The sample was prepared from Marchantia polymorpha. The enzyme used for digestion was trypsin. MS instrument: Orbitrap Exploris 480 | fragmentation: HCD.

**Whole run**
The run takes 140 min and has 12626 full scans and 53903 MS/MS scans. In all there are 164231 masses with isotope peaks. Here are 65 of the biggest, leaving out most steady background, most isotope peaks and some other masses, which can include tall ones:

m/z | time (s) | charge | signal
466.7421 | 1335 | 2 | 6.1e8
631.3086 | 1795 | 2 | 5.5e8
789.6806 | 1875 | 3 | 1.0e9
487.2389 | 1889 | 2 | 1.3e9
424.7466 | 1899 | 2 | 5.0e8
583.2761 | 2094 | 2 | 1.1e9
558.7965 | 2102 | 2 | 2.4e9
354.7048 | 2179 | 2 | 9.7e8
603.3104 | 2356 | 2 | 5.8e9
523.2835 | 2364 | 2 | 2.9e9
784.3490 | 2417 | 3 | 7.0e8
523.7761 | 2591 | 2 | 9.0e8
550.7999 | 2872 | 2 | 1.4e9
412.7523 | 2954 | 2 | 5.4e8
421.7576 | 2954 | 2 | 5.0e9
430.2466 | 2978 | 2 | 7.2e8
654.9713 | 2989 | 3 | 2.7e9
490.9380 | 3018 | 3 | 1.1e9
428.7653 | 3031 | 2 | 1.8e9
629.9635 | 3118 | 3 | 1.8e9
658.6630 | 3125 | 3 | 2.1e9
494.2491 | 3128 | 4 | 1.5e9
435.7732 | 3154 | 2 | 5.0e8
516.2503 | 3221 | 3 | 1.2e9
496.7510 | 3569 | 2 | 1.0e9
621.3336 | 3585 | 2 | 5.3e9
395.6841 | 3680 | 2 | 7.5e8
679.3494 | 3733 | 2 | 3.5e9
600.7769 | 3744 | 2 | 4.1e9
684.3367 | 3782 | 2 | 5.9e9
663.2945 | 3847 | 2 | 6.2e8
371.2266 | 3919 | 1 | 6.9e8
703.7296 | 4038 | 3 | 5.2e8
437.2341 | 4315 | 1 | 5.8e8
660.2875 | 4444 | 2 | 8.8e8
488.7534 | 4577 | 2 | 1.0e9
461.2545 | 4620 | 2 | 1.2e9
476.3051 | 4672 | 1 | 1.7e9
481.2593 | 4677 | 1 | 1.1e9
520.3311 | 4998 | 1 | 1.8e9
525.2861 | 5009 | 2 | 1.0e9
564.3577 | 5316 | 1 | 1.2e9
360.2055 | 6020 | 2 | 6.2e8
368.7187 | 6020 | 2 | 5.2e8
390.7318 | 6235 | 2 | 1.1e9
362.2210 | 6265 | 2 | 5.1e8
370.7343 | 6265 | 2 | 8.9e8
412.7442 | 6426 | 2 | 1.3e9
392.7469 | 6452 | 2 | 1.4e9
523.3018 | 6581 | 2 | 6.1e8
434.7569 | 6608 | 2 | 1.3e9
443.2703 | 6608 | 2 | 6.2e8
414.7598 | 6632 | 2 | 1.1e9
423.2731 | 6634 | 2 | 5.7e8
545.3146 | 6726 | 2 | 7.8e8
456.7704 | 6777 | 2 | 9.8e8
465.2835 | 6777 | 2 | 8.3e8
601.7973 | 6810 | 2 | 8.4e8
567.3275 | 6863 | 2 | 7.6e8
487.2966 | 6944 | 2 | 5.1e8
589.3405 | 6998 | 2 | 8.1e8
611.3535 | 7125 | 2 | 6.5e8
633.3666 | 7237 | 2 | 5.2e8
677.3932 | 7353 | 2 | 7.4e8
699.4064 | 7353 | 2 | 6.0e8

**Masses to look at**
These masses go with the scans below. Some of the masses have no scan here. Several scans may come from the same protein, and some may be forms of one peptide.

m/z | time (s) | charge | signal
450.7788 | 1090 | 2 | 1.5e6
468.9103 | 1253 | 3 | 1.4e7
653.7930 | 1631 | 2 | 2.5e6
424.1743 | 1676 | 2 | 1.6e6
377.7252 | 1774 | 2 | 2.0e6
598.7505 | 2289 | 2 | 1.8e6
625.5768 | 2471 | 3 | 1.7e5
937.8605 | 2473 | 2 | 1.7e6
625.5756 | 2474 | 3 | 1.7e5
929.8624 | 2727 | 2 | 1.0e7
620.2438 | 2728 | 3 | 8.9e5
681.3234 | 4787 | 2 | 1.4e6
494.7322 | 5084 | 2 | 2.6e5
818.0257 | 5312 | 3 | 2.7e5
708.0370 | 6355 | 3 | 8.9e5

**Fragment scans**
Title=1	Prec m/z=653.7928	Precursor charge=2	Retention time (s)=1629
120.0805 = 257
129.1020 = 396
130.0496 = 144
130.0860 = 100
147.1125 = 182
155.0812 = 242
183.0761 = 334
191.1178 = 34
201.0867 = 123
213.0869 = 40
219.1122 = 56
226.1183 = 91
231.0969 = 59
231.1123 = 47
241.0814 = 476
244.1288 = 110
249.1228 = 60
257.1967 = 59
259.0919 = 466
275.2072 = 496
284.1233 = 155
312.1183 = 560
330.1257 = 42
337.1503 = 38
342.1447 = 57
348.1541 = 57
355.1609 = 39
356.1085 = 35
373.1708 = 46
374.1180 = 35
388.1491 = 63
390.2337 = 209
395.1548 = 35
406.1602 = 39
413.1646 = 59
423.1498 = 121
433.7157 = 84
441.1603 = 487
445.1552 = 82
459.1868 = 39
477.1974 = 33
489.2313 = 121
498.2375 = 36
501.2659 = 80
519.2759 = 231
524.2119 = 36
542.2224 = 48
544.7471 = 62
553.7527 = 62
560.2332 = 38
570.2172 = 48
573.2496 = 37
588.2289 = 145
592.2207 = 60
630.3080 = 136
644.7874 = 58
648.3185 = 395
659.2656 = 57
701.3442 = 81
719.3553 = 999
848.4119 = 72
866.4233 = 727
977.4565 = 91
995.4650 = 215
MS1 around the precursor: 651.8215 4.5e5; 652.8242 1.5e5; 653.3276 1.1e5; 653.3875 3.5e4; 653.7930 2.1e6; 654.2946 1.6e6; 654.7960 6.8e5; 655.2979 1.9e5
Call: EAE[Dehydrated]EFAEEDKK
Probability correct: 0.80
Runners-up: EAEE[Dehydrated]FAEEDKK (0.10)
The site of the modification is ambiguous.
Source protein: Uncharacterized protein (AXG93_4324s1140, A0A176VZV9)
Fragment annotation (top candidate):
- immonium F, 120.0805
- y1-H2O, 129.1020
- y1-NH3, 130.0860
- y1, 147.1125
- b2-H2O, 183.0761
- int FA-CO, 191.1178
- b2, 201.0867
- int E[Dehydrated]E-CO, 213.0869
- int FA, 219.1122
- int EE-CO, 231.0969
- int E[Dehydrated]E, 241.0814
- int DK, 244.1288
- y2-H2O, 257.1967
- int EE, 259.0919
- y2, 275.2072
- a3, 284.1233
- b3, 312.1183
- int EFA, 348.1541
- int EDK-H2O, 355.1609
- int EED-H2O, 356.1085
- int EDK, 373.1708
- int EED, 374.1180
- int E[Dehydrated]EF, 388.1491
- y3, 390.2337
- a4, 413.1646
- b4-H2O, 423.1498
- y7++, 433.7157
- b4, 441.1603
- int AEED, 445.1552
- int AE[Dehydrated]EF, 459.1868
- int EFAE, 477.1974
- y8-H2O++, 489.2313
- y8++, 498.2375
- y4-H2O, 501.2659
- y4, 519.2759
- y9-H2O++, 544.7471
- y9++, 553.7527
- a5, 560.2332
- b5-H2O, 570.2172
- b5, 588.2289
- y5-H2O, 630.3080
- precursor-H2O++, 644.7874
- y5, 648.3185
- b6, 659.2656
- y6-H2O, 701.3442
- y6, 719.3553
- y7-H2O, 848.4119
- y7, 866.4233
- y8-H2O, 977.4565
- y8, 995.4650

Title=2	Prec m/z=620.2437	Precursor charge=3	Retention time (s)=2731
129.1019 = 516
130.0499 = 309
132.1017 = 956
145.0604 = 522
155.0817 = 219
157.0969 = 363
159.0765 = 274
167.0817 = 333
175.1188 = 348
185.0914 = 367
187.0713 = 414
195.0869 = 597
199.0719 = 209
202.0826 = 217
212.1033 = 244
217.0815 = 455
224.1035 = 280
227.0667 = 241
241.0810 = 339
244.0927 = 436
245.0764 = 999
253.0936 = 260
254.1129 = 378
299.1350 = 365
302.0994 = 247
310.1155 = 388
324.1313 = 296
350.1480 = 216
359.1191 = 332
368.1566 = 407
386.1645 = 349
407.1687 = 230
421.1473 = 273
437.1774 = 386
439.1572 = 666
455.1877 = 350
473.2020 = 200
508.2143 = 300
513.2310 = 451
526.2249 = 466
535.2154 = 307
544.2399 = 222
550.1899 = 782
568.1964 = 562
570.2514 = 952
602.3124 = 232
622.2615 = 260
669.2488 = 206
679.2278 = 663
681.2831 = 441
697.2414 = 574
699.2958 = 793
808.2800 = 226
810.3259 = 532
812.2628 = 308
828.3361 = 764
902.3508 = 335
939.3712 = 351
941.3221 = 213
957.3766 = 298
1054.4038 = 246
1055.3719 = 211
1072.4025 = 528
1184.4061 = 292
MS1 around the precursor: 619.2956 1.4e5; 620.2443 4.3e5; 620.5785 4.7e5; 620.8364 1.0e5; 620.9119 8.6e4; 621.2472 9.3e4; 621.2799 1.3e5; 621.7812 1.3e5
Call: SGGPSSAGGEDEEEGHDEL
Probability correct: 0.99
Source protein: Uncharacterized protein (AXG93_4324s1140, A0A176VZV9)
Fragment annotation:
- y1, 132.1017
- b2, 145.0604
- b3, 202.0826
- int GGP, 212.1033
- int GGE, 244.0927
- b4, 299.1350
- int GED, 302.0994
- int GHD, 310.1155
- int EGH, 324.1313
- y6++, 350.1480
- int GGED, 359.1191
- b5-H2O, 368.1566
- b5, 386.1645
- int EGHD, 439.1572
- b6-H2O, 455.1877
- b6, 473.2020
- y4, 513.2310
- b7-H2O, 526.2249
- b7, 544.2399
- y5, 570.2514
- y6-H2O, 681.2831
- y6, 699.2958
- y7-H2O, 810.3259
- y7, 828.3361
- b11, 902.3508
- y8-H2O, 939.3712
- y8, 957.3766
- y9-H2O, 1054.4038
- y9, 1072.4025

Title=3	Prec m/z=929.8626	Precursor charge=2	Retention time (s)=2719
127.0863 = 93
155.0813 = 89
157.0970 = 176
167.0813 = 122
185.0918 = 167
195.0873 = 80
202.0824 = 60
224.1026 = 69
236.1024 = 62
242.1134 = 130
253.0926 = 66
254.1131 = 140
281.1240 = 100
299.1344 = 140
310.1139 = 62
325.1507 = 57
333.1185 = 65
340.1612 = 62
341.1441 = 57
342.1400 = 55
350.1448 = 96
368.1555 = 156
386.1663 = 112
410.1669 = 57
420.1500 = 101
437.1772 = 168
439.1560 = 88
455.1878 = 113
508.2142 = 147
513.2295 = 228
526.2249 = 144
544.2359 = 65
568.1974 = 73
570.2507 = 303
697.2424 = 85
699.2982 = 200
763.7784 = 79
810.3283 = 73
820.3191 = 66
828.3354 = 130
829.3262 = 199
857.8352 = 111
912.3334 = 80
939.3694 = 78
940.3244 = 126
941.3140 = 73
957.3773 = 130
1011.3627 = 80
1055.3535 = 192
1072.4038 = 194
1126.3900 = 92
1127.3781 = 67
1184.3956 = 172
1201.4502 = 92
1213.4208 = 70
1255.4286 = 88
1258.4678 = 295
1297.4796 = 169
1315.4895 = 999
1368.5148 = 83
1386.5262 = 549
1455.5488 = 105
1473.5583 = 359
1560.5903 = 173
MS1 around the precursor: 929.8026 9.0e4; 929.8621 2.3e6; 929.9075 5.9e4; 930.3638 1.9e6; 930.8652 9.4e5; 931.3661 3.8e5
The same neutral mass as scan 2, at another charge and at about the same time. Shared peaks include that scan's b5, b7, y4, y5, y6, y7, y8 and y9.
Call: SGGPSSAGGEDEEEGHDEL
Probability correct: 0.99
Source protein: Uncharacterized protein (AXG93_4324s1140, A0A176VZV9)
Fragment annotation:
- int GP-CO, 127.0863
- int GP, 155.0813
- int PS-CO, 157.0970
- int PS-H2O, 167.0813
- int PS, 185.0918
- int GH, 195.0873
- b3, 202.0824
- int GPS-H2O, 224.1026
- int GPS, 242.1134
- int HD, 253.0926
- b4-H2O, 281.1240
- b4, 299.1344
- int GHD, 310.1139
- b5-H2O, 368.1555
- b5, 386.1663
- int EGHD, 439.1560
- b6-H2O, 455.1878
- y4, 513.2295
- b7-H2O, 526.2249
- b7, 544.2359
- y5, 570.2507
- y6, 699.2982
- y7-H2O, 810.3283
- y16-H2O++, 820.3191
- y7, 828.3354
- y16++, 829.3262
- y17++, 857.8352
- y8-H2O, 939.3694
- y8, 957.3773
- y9, 1072.4038
- y10, 1201.4502
- y11, 1258.4678
- y12-H2O, 1297.4796
- y12, 1315.4895
- y13-H2O, 1368.5148
- y13, 1386.5262
- y14-H2O, 1455.5488
- y14, 1473.5583
- y15, 1560.5903

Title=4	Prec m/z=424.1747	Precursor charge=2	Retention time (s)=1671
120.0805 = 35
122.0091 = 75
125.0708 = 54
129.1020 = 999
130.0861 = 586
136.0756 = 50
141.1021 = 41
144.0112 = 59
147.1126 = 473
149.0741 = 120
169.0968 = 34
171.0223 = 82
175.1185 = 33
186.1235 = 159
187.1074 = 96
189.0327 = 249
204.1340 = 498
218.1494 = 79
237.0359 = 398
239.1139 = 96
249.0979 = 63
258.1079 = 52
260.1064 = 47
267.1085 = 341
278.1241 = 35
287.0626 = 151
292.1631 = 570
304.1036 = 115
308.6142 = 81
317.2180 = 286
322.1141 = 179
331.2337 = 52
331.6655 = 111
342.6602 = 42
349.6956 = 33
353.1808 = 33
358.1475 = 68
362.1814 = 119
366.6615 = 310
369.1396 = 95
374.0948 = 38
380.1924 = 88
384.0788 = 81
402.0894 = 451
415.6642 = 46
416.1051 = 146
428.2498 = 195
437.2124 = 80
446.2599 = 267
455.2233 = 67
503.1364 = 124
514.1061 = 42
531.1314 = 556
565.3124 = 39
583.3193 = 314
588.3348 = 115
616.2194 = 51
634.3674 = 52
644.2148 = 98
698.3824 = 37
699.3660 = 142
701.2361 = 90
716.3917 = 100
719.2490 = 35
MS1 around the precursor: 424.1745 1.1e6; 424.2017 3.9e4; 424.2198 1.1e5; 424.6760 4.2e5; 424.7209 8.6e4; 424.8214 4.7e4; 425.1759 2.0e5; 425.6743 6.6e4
Call: DC[Methylthio]HELGK
Probability correct: 0.99
Source protein: Uncharacterized protein (AXG93_4324s1140, A0A176VZV9)
Fragment annotation:
- y1-H2O, 129.1020
- y1-NH3, 130.0861
- y1, 147.1126
- y2-H2O, 186.1235
- y2-NH3, 187.1074
- y2, 204.1340
- a2, 237.0359
- int HE-CO, 239.1139
- int HE-H2O, 249.0979
- int HE, 267.1085
- int C[Methylthio]H, 287.0626
- y5++, 292.1631
- y3, 317.2180
- y6-NH3++, 358.1475
- int HEL-H2O, 362.1814
- y6++, 366.6615
- a3, 374.0948
- int HEL, 380.1924
- b3-H2O, 384.0788
- b3, 402.0894
- precursor-NH3++, 415.6642
- int C[Methylthio]HE, 416.1051
- y4-H2O, 428.2498
- int HELG, 437.2124
- y4, 446.2599
- a4, 503.1364
- b4, 531.1314
- y5-H2O, 565.3124
- y5, 583.3193
- a5, 616.2194
- b5, 644.2148
- b6, 701.2361

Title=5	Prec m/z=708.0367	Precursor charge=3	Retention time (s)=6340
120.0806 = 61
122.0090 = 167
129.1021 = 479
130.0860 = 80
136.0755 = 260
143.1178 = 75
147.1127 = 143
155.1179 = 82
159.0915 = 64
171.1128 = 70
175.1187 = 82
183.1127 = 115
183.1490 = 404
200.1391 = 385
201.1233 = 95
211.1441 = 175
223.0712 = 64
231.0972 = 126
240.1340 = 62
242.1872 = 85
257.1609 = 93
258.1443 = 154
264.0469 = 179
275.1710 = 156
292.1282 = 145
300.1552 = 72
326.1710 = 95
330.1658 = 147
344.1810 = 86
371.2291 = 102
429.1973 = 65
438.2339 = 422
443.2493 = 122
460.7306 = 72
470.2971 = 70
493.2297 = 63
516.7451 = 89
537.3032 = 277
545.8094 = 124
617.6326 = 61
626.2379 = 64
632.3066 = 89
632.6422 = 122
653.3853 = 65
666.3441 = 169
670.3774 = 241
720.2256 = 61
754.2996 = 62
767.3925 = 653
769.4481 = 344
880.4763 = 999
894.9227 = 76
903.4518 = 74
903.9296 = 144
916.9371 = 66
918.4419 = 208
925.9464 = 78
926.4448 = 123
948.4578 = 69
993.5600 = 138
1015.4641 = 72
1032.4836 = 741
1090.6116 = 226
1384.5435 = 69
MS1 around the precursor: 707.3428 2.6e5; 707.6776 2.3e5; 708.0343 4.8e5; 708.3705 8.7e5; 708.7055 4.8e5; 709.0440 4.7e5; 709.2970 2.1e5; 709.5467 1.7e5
Call: LKEVEAVC[Methylthio]NPIITEVYQK
Probability correct: 0.99
Source protein: Uncharacterized protein (AXG93_4324s1140, A0A176VZV9)
Fragment annotation:
- y1-H2O, 129.1021
- y1-NH3, 130.0860
- immonium Y, 136.0755
- int AV-CO, 143.1178
- y1, 147.1127
- int AV, 171.1128
- int PI-CO, 183.1490
- int PI, 211.1441
- int TE, 231.0972
- b2, 242.1872
- y2-H2O, 257.1609
- y2-NH3, 258.1443
- int C[Methylthio]N, 264.0469
- y2, 275.1710
- int YQ, 292.1282
- int VEA, 300.1552
- int ITE-H2O, 326.1710
- int TEV, 330.1658
- int ITE, 344.1810
- b3, 371.2291
- int EVEA, 429.1973
- y3, 438.2339
- int ITEV, 443.2493
- b4, 470.2971
- int TEVY, 493.2297
- b9++, 516.7451
- y4, 537.3032
- y9++, 545.8094
- int PIITEV, 653.3853
- y5, 666.3441
- b6, 670.3774
- y6, 767.3925
- b7, 769.4481
- y7, 880.4763
- b8, 918.4419
- y8, 993.5600
- b9-NH3, 1015.4641
- b9, 1032.4836
- y9, 1090.6116

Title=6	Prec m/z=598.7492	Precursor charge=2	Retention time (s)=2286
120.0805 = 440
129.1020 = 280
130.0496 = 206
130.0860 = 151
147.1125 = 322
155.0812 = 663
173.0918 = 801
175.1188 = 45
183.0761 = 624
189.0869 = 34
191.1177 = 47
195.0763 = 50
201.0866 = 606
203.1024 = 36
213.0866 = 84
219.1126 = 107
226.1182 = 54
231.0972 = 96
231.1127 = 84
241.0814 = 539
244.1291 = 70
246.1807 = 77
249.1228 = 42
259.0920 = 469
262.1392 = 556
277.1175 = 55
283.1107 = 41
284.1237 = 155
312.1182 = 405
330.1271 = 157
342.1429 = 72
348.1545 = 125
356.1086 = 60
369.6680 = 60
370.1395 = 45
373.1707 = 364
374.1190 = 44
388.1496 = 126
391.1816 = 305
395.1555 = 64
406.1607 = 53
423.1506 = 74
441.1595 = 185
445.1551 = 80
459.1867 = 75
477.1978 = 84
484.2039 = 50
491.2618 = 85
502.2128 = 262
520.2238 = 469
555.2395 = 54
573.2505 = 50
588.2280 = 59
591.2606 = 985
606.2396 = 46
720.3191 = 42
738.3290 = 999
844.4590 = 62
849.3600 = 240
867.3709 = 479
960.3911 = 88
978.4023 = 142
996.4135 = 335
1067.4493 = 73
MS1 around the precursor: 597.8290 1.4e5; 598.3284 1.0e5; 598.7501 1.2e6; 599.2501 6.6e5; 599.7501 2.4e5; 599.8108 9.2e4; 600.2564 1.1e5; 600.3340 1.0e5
Call: EAEEFAEEDK
Probability correct: 0.99
Source protein: Uncharacterized protein (AXG93_4324s1140, A0A176VZV9)
Fragment annotation:
- immonium F, 120.0805
- y1-H2O, 129.1020
- y1-NH3, 130.0860
- y1, 147.1125
- a2, 173.0918
- b2-H2O, 183.0761
- int FA-CO, 191.1177
- b2, 201.0866
- int FA, 219.1126
- int EE-CO, 231.0972
- int EE-H2O, 241.0814
- y2-H2O, 244.1291
- int EF-CO, 249.1228
- int EE, 259.0920
- y2, 262.1392
- int EF, 277.1175
- b3-H2O, 312.1182
- b3, 330.1271
- int EFA, 348.1545
- int EED-H2O, 356.1086
- y6++, 369.6680
- y3-H2O, 373.1707
- int EED, 374.1190
- int EEF-H2O, 388.1496
- y3, 391.1816
- int EEF, 406.1607
- b4-H2O, 441.1595
- int AEED, 445.1551
- int AEEF, 477.1978
- y4-H2O, 502.2128
- y4, 520.2238
- y5-H2O, 573.2505
- b5-H2O, 588.2280
- y5, 591.2606
- b5, 606.2396
- y6-H2O, 720.3191
- y6, 738.3290
- y7-H2O, 849.3600
- y7, 867.3709
- y8-H2O, 978.4023
- y8, 996.4135
- y9, 1067.4493

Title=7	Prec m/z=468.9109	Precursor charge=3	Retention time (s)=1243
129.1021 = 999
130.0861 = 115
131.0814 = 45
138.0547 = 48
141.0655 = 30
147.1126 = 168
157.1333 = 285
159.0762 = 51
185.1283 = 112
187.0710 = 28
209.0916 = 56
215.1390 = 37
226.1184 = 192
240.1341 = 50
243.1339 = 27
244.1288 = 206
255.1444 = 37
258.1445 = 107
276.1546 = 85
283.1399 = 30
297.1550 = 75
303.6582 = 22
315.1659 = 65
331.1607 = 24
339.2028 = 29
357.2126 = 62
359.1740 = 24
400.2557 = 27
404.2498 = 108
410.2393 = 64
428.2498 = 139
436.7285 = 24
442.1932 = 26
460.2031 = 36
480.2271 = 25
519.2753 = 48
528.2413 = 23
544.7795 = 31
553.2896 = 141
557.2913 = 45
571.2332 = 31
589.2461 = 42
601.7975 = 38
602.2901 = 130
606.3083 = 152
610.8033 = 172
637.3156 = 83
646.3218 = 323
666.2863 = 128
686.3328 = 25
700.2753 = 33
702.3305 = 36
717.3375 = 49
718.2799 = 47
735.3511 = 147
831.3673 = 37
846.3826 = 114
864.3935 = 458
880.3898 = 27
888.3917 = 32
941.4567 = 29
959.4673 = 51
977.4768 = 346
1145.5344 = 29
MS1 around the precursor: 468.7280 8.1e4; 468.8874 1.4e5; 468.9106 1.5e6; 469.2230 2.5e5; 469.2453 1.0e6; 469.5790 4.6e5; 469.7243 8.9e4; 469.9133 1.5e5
Call: LADKIEESDKEK
Probability correct: 0.99
Source protein: Uncharacterized protein (AXG93_4324s1140, A0A176VZV9)
Fragment annotation:
- y1-H2O, 129.1021
- y1-NH3, 130.0861
- y1, 147.1126
- a2, 157.1333
- int AD-CO, 159.0762
- b2, 185.1283
- int AD, 187.0710
- int IE-CO, 215.1390
- int IE, 243.1339
- int DK, 244.1288
- y2-H2O, 258.1445
- y2, 276.1546
- y5++, 303.6582
- int ADK, 315.1659
- int SDK, 331.1607
- int DKI, 357.2126
- y6-H2O++, 359.1740
- a4, 400.2557
- y3, 404.2498
- b4-H2O, 410.2393
- b4, 428.2498
- int ESDK, 460.2031
- y4, 519.2753
- y9-NH3++, 544.7795
- y9++, 553.2896
- y10-H2O++, 601.7975
- y10-NH3++, 602.2901
- y5, 606.3083
- y10++, 610.8033
- y11-H2O++, 637.3156
- y11++, 646.3218
- y6-H2O, 717.3375
- y6, 735.3511
- y7-H2O, 846.3826
- y7, 864.3935
- y8-H2O, 959.4673
- y8, 977.4768

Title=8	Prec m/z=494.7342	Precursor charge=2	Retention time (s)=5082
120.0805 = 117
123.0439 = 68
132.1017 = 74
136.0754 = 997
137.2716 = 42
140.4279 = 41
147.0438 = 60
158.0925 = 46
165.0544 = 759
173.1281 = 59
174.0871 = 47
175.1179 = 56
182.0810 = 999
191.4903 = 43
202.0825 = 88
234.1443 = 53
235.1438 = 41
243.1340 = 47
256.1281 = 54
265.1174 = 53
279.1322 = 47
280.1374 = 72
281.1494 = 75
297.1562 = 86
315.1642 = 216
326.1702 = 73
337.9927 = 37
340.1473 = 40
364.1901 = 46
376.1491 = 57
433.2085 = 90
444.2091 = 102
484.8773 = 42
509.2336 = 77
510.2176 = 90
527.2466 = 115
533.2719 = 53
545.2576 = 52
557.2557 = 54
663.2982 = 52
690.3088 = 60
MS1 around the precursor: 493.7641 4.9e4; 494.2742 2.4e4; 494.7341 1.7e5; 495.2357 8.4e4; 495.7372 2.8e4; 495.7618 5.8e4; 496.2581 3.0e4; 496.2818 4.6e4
Call: NSLETYVY
Probability correct: 0.99
Source protein: Uncharacterized protein (AXG93_4324s1140, A0A176VZV9)
Fragment annotation:
- immonium Y, 136.0754
- a2, 174.0871
- y1, 182.0810
- b2, 202.0825
- int LE, 243.1340
- int TY, 265.1174
- y2, 281.1494
- b3-H2O, 297.1562
- b3, 315.1642
- b4, 444.2091
- b5-H2O, 527.2466
- b5, 545.2576
- b6-H2O, 690.3088

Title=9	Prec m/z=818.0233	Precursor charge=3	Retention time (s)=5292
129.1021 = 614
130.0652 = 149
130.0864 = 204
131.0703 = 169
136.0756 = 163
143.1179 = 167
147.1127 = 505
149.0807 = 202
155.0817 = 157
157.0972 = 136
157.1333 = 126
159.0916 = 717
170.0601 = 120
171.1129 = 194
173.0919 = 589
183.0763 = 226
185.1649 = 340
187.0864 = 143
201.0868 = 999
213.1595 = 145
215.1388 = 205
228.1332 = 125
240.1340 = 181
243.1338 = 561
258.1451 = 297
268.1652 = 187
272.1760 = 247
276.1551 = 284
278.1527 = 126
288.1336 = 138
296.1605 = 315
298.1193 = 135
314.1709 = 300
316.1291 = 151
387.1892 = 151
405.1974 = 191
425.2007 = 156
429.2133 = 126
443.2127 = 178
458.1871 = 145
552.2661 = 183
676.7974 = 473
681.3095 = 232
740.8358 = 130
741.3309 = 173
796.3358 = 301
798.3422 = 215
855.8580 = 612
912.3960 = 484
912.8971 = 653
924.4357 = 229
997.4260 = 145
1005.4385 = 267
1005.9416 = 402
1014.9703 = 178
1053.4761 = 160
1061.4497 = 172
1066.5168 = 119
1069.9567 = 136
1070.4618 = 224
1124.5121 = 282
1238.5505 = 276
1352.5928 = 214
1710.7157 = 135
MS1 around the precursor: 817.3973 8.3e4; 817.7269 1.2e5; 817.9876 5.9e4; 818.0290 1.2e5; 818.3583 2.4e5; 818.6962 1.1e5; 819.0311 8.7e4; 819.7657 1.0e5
Call: EALEWLDDNQNAEKDEFEEK
Probability correct: 0.90
Source protein: Uncharacterized protein (AXG93_4324s1140, A0A176VZV9)
Fragment annotation:
- y1-H2O, 129.1021
- y1-NH3, 130.0864
- y1, 147.1127
- immonium W, 159.0916
- a2, 173.0919
- b2-H2O, 183.0763
- b2, 201.0868
- int LE-CO, 215.1388
- int LE, 243.1338
- y2-H2O, 258.1451
- y2, 276.1551
- int EW-CO, 288.1336
- b3-H2O, 296.1605
- int EW-H2O, 298.1193
- b3, 314.1709
- int EW, 316.1291
- y3-H2O, 387.1892
- y3, 405.1974
- b4-H2O, 425.2007
- int LEW, 429.2133
- b4, 443.2127
- int LDDN, 458.1871
- y4, 552.2661
- y5, 681.3095
- y12++, 740.8358
- y12++ 13C, 741.3309
- y6, 796.3358
- y13++, 798.3422
- y14++, 855.8580
- y15++, 912.3960
- y15++ 13C, 912.8971
- y7, 924.4357
- y16++, 1005.4385
- y16++ 13C, 1005.9416
- y8, 1053.4761
- y17-NH3++, 1061.4497
- y17++, 1069.9567
- y17++ 13C, 1070.4618
- y9, 1124.5121
- y10, 1238.5505
- y14, 1710.7157

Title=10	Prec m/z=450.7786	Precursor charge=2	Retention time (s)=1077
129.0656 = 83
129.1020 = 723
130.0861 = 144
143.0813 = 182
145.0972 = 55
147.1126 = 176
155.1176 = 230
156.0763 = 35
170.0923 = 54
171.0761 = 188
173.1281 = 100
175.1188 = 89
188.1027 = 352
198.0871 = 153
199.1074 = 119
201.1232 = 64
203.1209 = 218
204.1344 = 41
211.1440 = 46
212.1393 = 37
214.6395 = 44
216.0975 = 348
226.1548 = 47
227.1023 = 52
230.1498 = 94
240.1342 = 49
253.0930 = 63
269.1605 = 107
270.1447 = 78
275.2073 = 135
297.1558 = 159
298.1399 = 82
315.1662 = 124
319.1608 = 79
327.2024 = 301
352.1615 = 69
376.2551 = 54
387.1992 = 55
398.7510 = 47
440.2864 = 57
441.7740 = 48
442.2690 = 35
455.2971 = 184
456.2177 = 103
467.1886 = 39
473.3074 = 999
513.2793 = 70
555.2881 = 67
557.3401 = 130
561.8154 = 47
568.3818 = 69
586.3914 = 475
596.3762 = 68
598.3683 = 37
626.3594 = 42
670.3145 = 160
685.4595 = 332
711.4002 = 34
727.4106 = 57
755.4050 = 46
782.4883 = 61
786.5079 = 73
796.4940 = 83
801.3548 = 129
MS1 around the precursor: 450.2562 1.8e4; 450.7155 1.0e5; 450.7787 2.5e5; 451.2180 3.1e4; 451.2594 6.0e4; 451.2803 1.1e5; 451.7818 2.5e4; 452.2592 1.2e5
Call: NTVIPTKK
Probability correct: 0.99
Source protein: Uncharacterized protein (AXG93_4324s1140, A0A176VZV9)
Fragment annotation:
- y1-H2O, 129.1020
- y1-NH3, 130.0861
- y1, 147.1126
- int TV-CO, 173.1281
- a2, 188.1027
- b2-H2O, 198.0871
- int PT, 199.1074
- int TV, 201.1232
- int IP, 211.1440
- int TK-H2O, 212.1393
- b2, 216.0975
- int TK, 230.1498
- y2, 275.2073
- b3-H2O, 297.1558
- b3-NH3, 298.1399
- b3, 315.1662
- int PTK, 327.2024
- y3, 376.2551
- int IPTK, 440.2864
- precursor-H2O++, 441.7740
- precursor-NH3++, 442.2690
- y4-H2O, 455.2971
- y4, 473.3074
- y5-H2O, 568.3818
- y5, 586.3914
- y6, 685.4595
- y7, 786.5079

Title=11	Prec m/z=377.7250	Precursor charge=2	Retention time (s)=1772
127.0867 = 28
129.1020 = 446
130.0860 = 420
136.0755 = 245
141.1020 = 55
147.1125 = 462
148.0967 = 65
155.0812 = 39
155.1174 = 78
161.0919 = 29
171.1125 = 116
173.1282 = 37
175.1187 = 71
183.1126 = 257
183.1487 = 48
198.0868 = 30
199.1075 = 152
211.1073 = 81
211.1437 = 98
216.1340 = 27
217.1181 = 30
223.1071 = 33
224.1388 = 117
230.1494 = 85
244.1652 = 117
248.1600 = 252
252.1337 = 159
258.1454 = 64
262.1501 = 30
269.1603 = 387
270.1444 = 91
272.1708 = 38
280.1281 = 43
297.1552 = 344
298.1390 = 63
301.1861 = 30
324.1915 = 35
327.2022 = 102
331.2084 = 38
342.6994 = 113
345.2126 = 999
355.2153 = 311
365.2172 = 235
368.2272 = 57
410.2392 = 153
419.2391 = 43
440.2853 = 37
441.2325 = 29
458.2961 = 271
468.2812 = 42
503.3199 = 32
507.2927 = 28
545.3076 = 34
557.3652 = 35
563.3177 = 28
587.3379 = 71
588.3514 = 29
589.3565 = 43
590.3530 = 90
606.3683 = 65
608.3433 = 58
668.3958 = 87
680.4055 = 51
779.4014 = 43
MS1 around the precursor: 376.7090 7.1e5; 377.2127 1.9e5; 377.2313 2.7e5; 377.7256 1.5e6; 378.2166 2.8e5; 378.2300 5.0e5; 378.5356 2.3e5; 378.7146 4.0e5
Call: NT[Dehydrated]VIPTK
Probability correct: 0.90
Source protein: Uncharacterized protein (AXG93_4324s1140, A0A176VZV9)
Fragment annotation:
- y1-H2O, 129.1020
- y1-NH3, 130.0860
- y1, 147.1125
- int T[Dehydrated]V-CO, 155.1174
- int PT-CO, 171.1125
- int T[Dehydrated]V, 183.1126
- int IP-CO, 183.1487
- b2, 198.0868
- int PT, 199.1075
- int IP, 211.1437
- y2-H2O, 230.1494
- y2, 248.1600
- a3, 269.1603
- b3-NH3, 280.1281
- b3, 297.1552
- y3-H2O, 327.2022
- y3, 345.2126
- b4, 410.2392
- y4-H2O, 440.2853
- y4, 458.2961
- b5, 507.2927
- y5, 557.3652
- b6, 608.3433

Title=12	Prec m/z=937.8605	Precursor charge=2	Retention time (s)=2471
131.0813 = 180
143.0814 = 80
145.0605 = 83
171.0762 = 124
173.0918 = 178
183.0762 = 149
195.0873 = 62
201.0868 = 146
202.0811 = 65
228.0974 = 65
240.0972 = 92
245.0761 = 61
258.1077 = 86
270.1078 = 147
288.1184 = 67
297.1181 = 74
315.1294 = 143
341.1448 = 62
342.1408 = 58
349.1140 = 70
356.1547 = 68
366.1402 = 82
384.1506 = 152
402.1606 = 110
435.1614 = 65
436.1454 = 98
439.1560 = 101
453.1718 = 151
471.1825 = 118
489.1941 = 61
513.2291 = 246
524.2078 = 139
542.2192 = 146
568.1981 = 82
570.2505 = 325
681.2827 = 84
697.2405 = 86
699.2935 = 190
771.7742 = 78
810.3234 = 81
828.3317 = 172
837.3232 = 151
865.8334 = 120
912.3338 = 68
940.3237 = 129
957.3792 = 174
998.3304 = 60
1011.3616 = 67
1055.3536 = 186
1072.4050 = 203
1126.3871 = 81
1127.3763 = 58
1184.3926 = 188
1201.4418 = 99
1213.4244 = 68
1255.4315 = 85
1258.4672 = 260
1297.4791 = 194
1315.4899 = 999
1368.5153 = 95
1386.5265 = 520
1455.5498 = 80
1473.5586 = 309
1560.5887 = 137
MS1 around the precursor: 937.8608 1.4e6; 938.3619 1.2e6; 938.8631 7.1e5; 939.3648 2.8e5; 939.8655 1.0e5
Compared with scan 3, the neutral mass is about 16.00 Da heavier. The peaks in common include that scan's y8, y9, y10, y11, y12, y13, y14 and y15. Shifted by that mass, divided by the ion's charge: that scan's b4 to 315.1294, b5 to 402.1606, y16++ to 837.3232, y17++ to 865.8334.
Call: SGGP[Oxidation]SSAGGEDEEEGHDEL
Probability correct: 0.90
Source protein: Uncharacterized protein (AXG93_4324s1140, A0A176VZV9)
Fragment annotation:
- int GP[Oxidation]-CO, 143.0814
- b2, 145.0605
- int GP[Oxidation], 171.0762
- int P[Oxidation]S-CO, 173.0918
- int P[Oxidation]S-H2O, 183.0762
- int GH, 195.0873
- int P[Oxidation]S, 201.0868
- b3, 202.0811
- int GGP[Oxidation], 228.0974
- int GP[Oxidation]S-H2O, 240.0972
- int ED, 245.0761
- int GP[Oxidation]S, 258.1077
- int P[Oxidation]SS-H2O, 270.1078
- int P[Oxidation]SS, 288.1184
- b4-H2O, 297.1181
- b4, 315.1294
- b5-H2O, 384.1506
- b5, 402.1606
- int EGHD, 439.1560
- int EEGH, 453.1718
- b6-H2O, 471.1825
- b6, 489.1941
- y4, 513.2291
- b7-H2O, 542.2192
- y5, 570.2505
- y6-H2O, 681.2827
- y6, 699.2935
- y7-H2O, 810.3234
- y7, 828.3317
- y16++, 837.3232
- y17++, 865.8334
- y8, 957.3792
- y9, 1072.4050
- y10, 1201.4418
- y11, 1258.4672
- y12-H2O, 1297.4791
- y12, 1315.4899
- y13-H2O, 1368.5153
- y13, 1386.5265
- y14-H2O, 1455.5498
- y14, 1473.5586
- y15, 1560.5887

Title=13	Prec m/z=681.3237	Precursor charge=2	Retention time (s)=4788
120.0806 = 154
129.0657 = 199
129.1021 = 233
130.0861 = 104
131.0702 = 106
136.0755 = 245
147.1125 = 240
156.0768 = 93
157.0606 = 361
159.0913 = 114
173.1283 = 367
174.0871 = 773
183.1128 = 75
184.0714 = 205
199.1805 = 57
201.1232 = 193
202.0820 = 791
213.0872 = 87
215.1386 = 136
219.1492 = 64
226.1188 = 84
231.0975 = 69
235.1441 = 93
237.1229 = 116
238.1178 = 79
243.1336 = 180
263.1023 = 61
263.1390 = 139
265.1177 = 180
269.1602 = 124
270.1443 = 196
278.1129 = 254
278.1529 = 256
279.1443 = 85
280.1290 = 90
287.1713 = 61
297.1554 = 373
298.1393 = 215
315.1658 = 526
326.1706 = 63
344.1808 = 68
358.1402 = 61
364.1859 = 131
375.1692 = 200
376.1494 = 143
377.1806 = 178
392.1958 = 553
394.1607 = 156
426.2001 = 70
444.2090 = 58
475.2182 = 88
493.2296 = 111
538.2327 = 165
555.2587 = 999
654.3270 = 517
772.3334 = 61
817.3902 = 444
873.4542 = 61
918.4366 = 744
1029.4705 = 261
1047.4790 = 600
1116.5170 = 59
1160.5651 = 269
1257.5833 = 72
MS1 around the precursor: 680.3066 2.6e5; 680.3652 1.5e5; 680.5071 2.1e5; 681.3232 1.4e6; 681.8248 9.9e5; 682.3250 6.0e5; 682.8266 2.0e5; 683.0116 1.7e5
Relative to scan 8, the neutral mass is about 373.18 Da heavier. Recurring here: that scan's b2, b3 and b4. Shifted by that mass: that scan's y1 to 555.2587 (y4 here), y2 to 654.3270 (y5 here).
Call: NSLETYVYNMK
Probability correct: 0.99
Source protein: Uncharacterized protein (AXG93_4324s1140, A0A176VZV9)
Fragment annotation:
- y1-H2O, 129.1021
- y1-NH3, 130.0861
- immonium Y, 136.0755
- y1, 147.1125
- int SL-CO, 173.1283
- a2, 174.0871
- int SL-H2O, 183.1128
- b2-H2O, 184.0714
- int SL, 201.1232
- b2, 202.0820
- int ET-H2O, 213.0872
- int LE-CO, 215.1386
- int ET, 231.0975
- int YV-CO, 235.1441
- int TY-CO, 237.1229
- int LE, 243.1336
- int YV, 263.1390
- int TY, 265.1177
- int YN, 278.1129
- y2, 278.1529
- a3, 287.1713
- b3-H2O, 297.1554
- b3-NH3, 298.1393
- b3, 315.1658
- int LET-H2O, 326.1706
- int LET, 344.1808
- int TYV, 364.1859
- y3-NH3, 375.1692
- int ETY-H2O, 376.1494
- int VYN, 377.1806
- y3, 392.1958
- int ETY, 394.1607
- b4-H2O, 426.2001
- b4, 444.2090
- int ETYV, 493.2296
- y4-NH3, 538.2327
- y4, 555.2587
- y5, 654.3270
- y6, 817.3902
- y7, 918.4366
- y8-H2O, 1029.4705
- y8, 1047.4790
- y9, 1160.5651

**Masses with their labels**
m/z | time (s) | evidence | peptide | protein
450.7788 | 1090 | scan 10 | NTVIPTKK | Uncharacterized protein (A0A176VZV9)
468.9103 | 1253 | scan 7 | LADKIEESDKEK | Uncharacterized protein (A0A176VZV9)
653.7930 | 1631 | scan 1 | EAE[Dehydrated]EFAEEDKK (site uncertain) | Uncharacterized protein (A0A176VZV9)
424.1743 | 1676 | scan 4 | DC[Methylthio]HELGK | Uncharacterized protein (A0A176VZV9)
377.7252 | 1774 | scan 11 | NT[Dehydrated]VIPTK | Uncharacterized protein (A0A176VZV9)
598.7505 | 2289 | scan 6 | EAEEFAEEDK | Uncharacterized protein (A0A176VZV9)
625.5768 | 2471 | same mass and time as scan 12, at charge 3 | SGGP[Oxidation]SSAGGEDEEEGHDEL | Uncharacterized protein (A0A176VZV9)
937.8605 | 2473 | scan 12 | SGGP[Oxidation]SSAGGEDEEEGHDEL | Uncharacterized protein (A0A176VZV9)
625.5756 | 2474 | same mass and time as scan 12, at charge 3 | SGGP[Oxidation]SSAGGEDEEEGHDEL | Uncharacterized protein (A0A176VZV9)
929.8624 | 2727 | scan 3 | SGGPSSAGGEDEEEGHDEL | Uncharacterized protein (A0A176VZV9)
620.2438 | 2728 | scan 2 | SGGPSSAGGEDEEEGHDEL | Uncharacterized protein (A0A176VZV9)
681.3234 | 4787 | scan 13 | NSLETYVYNMK | Uncharacterized protein (A0A176VZV9)
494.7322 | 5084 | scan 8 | NSLETYVY | Uncharacterized protein (A0A176VZV9)
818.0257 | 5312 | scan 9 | EALEWLDDNQNAEKDEFEEK | Uncharacterized protein (A0A176VZV9)
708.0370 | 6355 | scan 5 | LKEVEAVC[Methylthio]NPIITEVYQK | Uncharacterized protein (A0A176VZV9)

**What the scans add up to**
- Scans 1, 2, 3, 4, 5, 6, 7, 8, 9, 10, 11, 12 and 13: 11 peptides of Uncharacterized protein (AXG93_4324s1140, A0A176VZV9). These scans cover residues 443-450, 478-484, 547-557, 566-576, 585-596 and 603-659 of its 659 residues.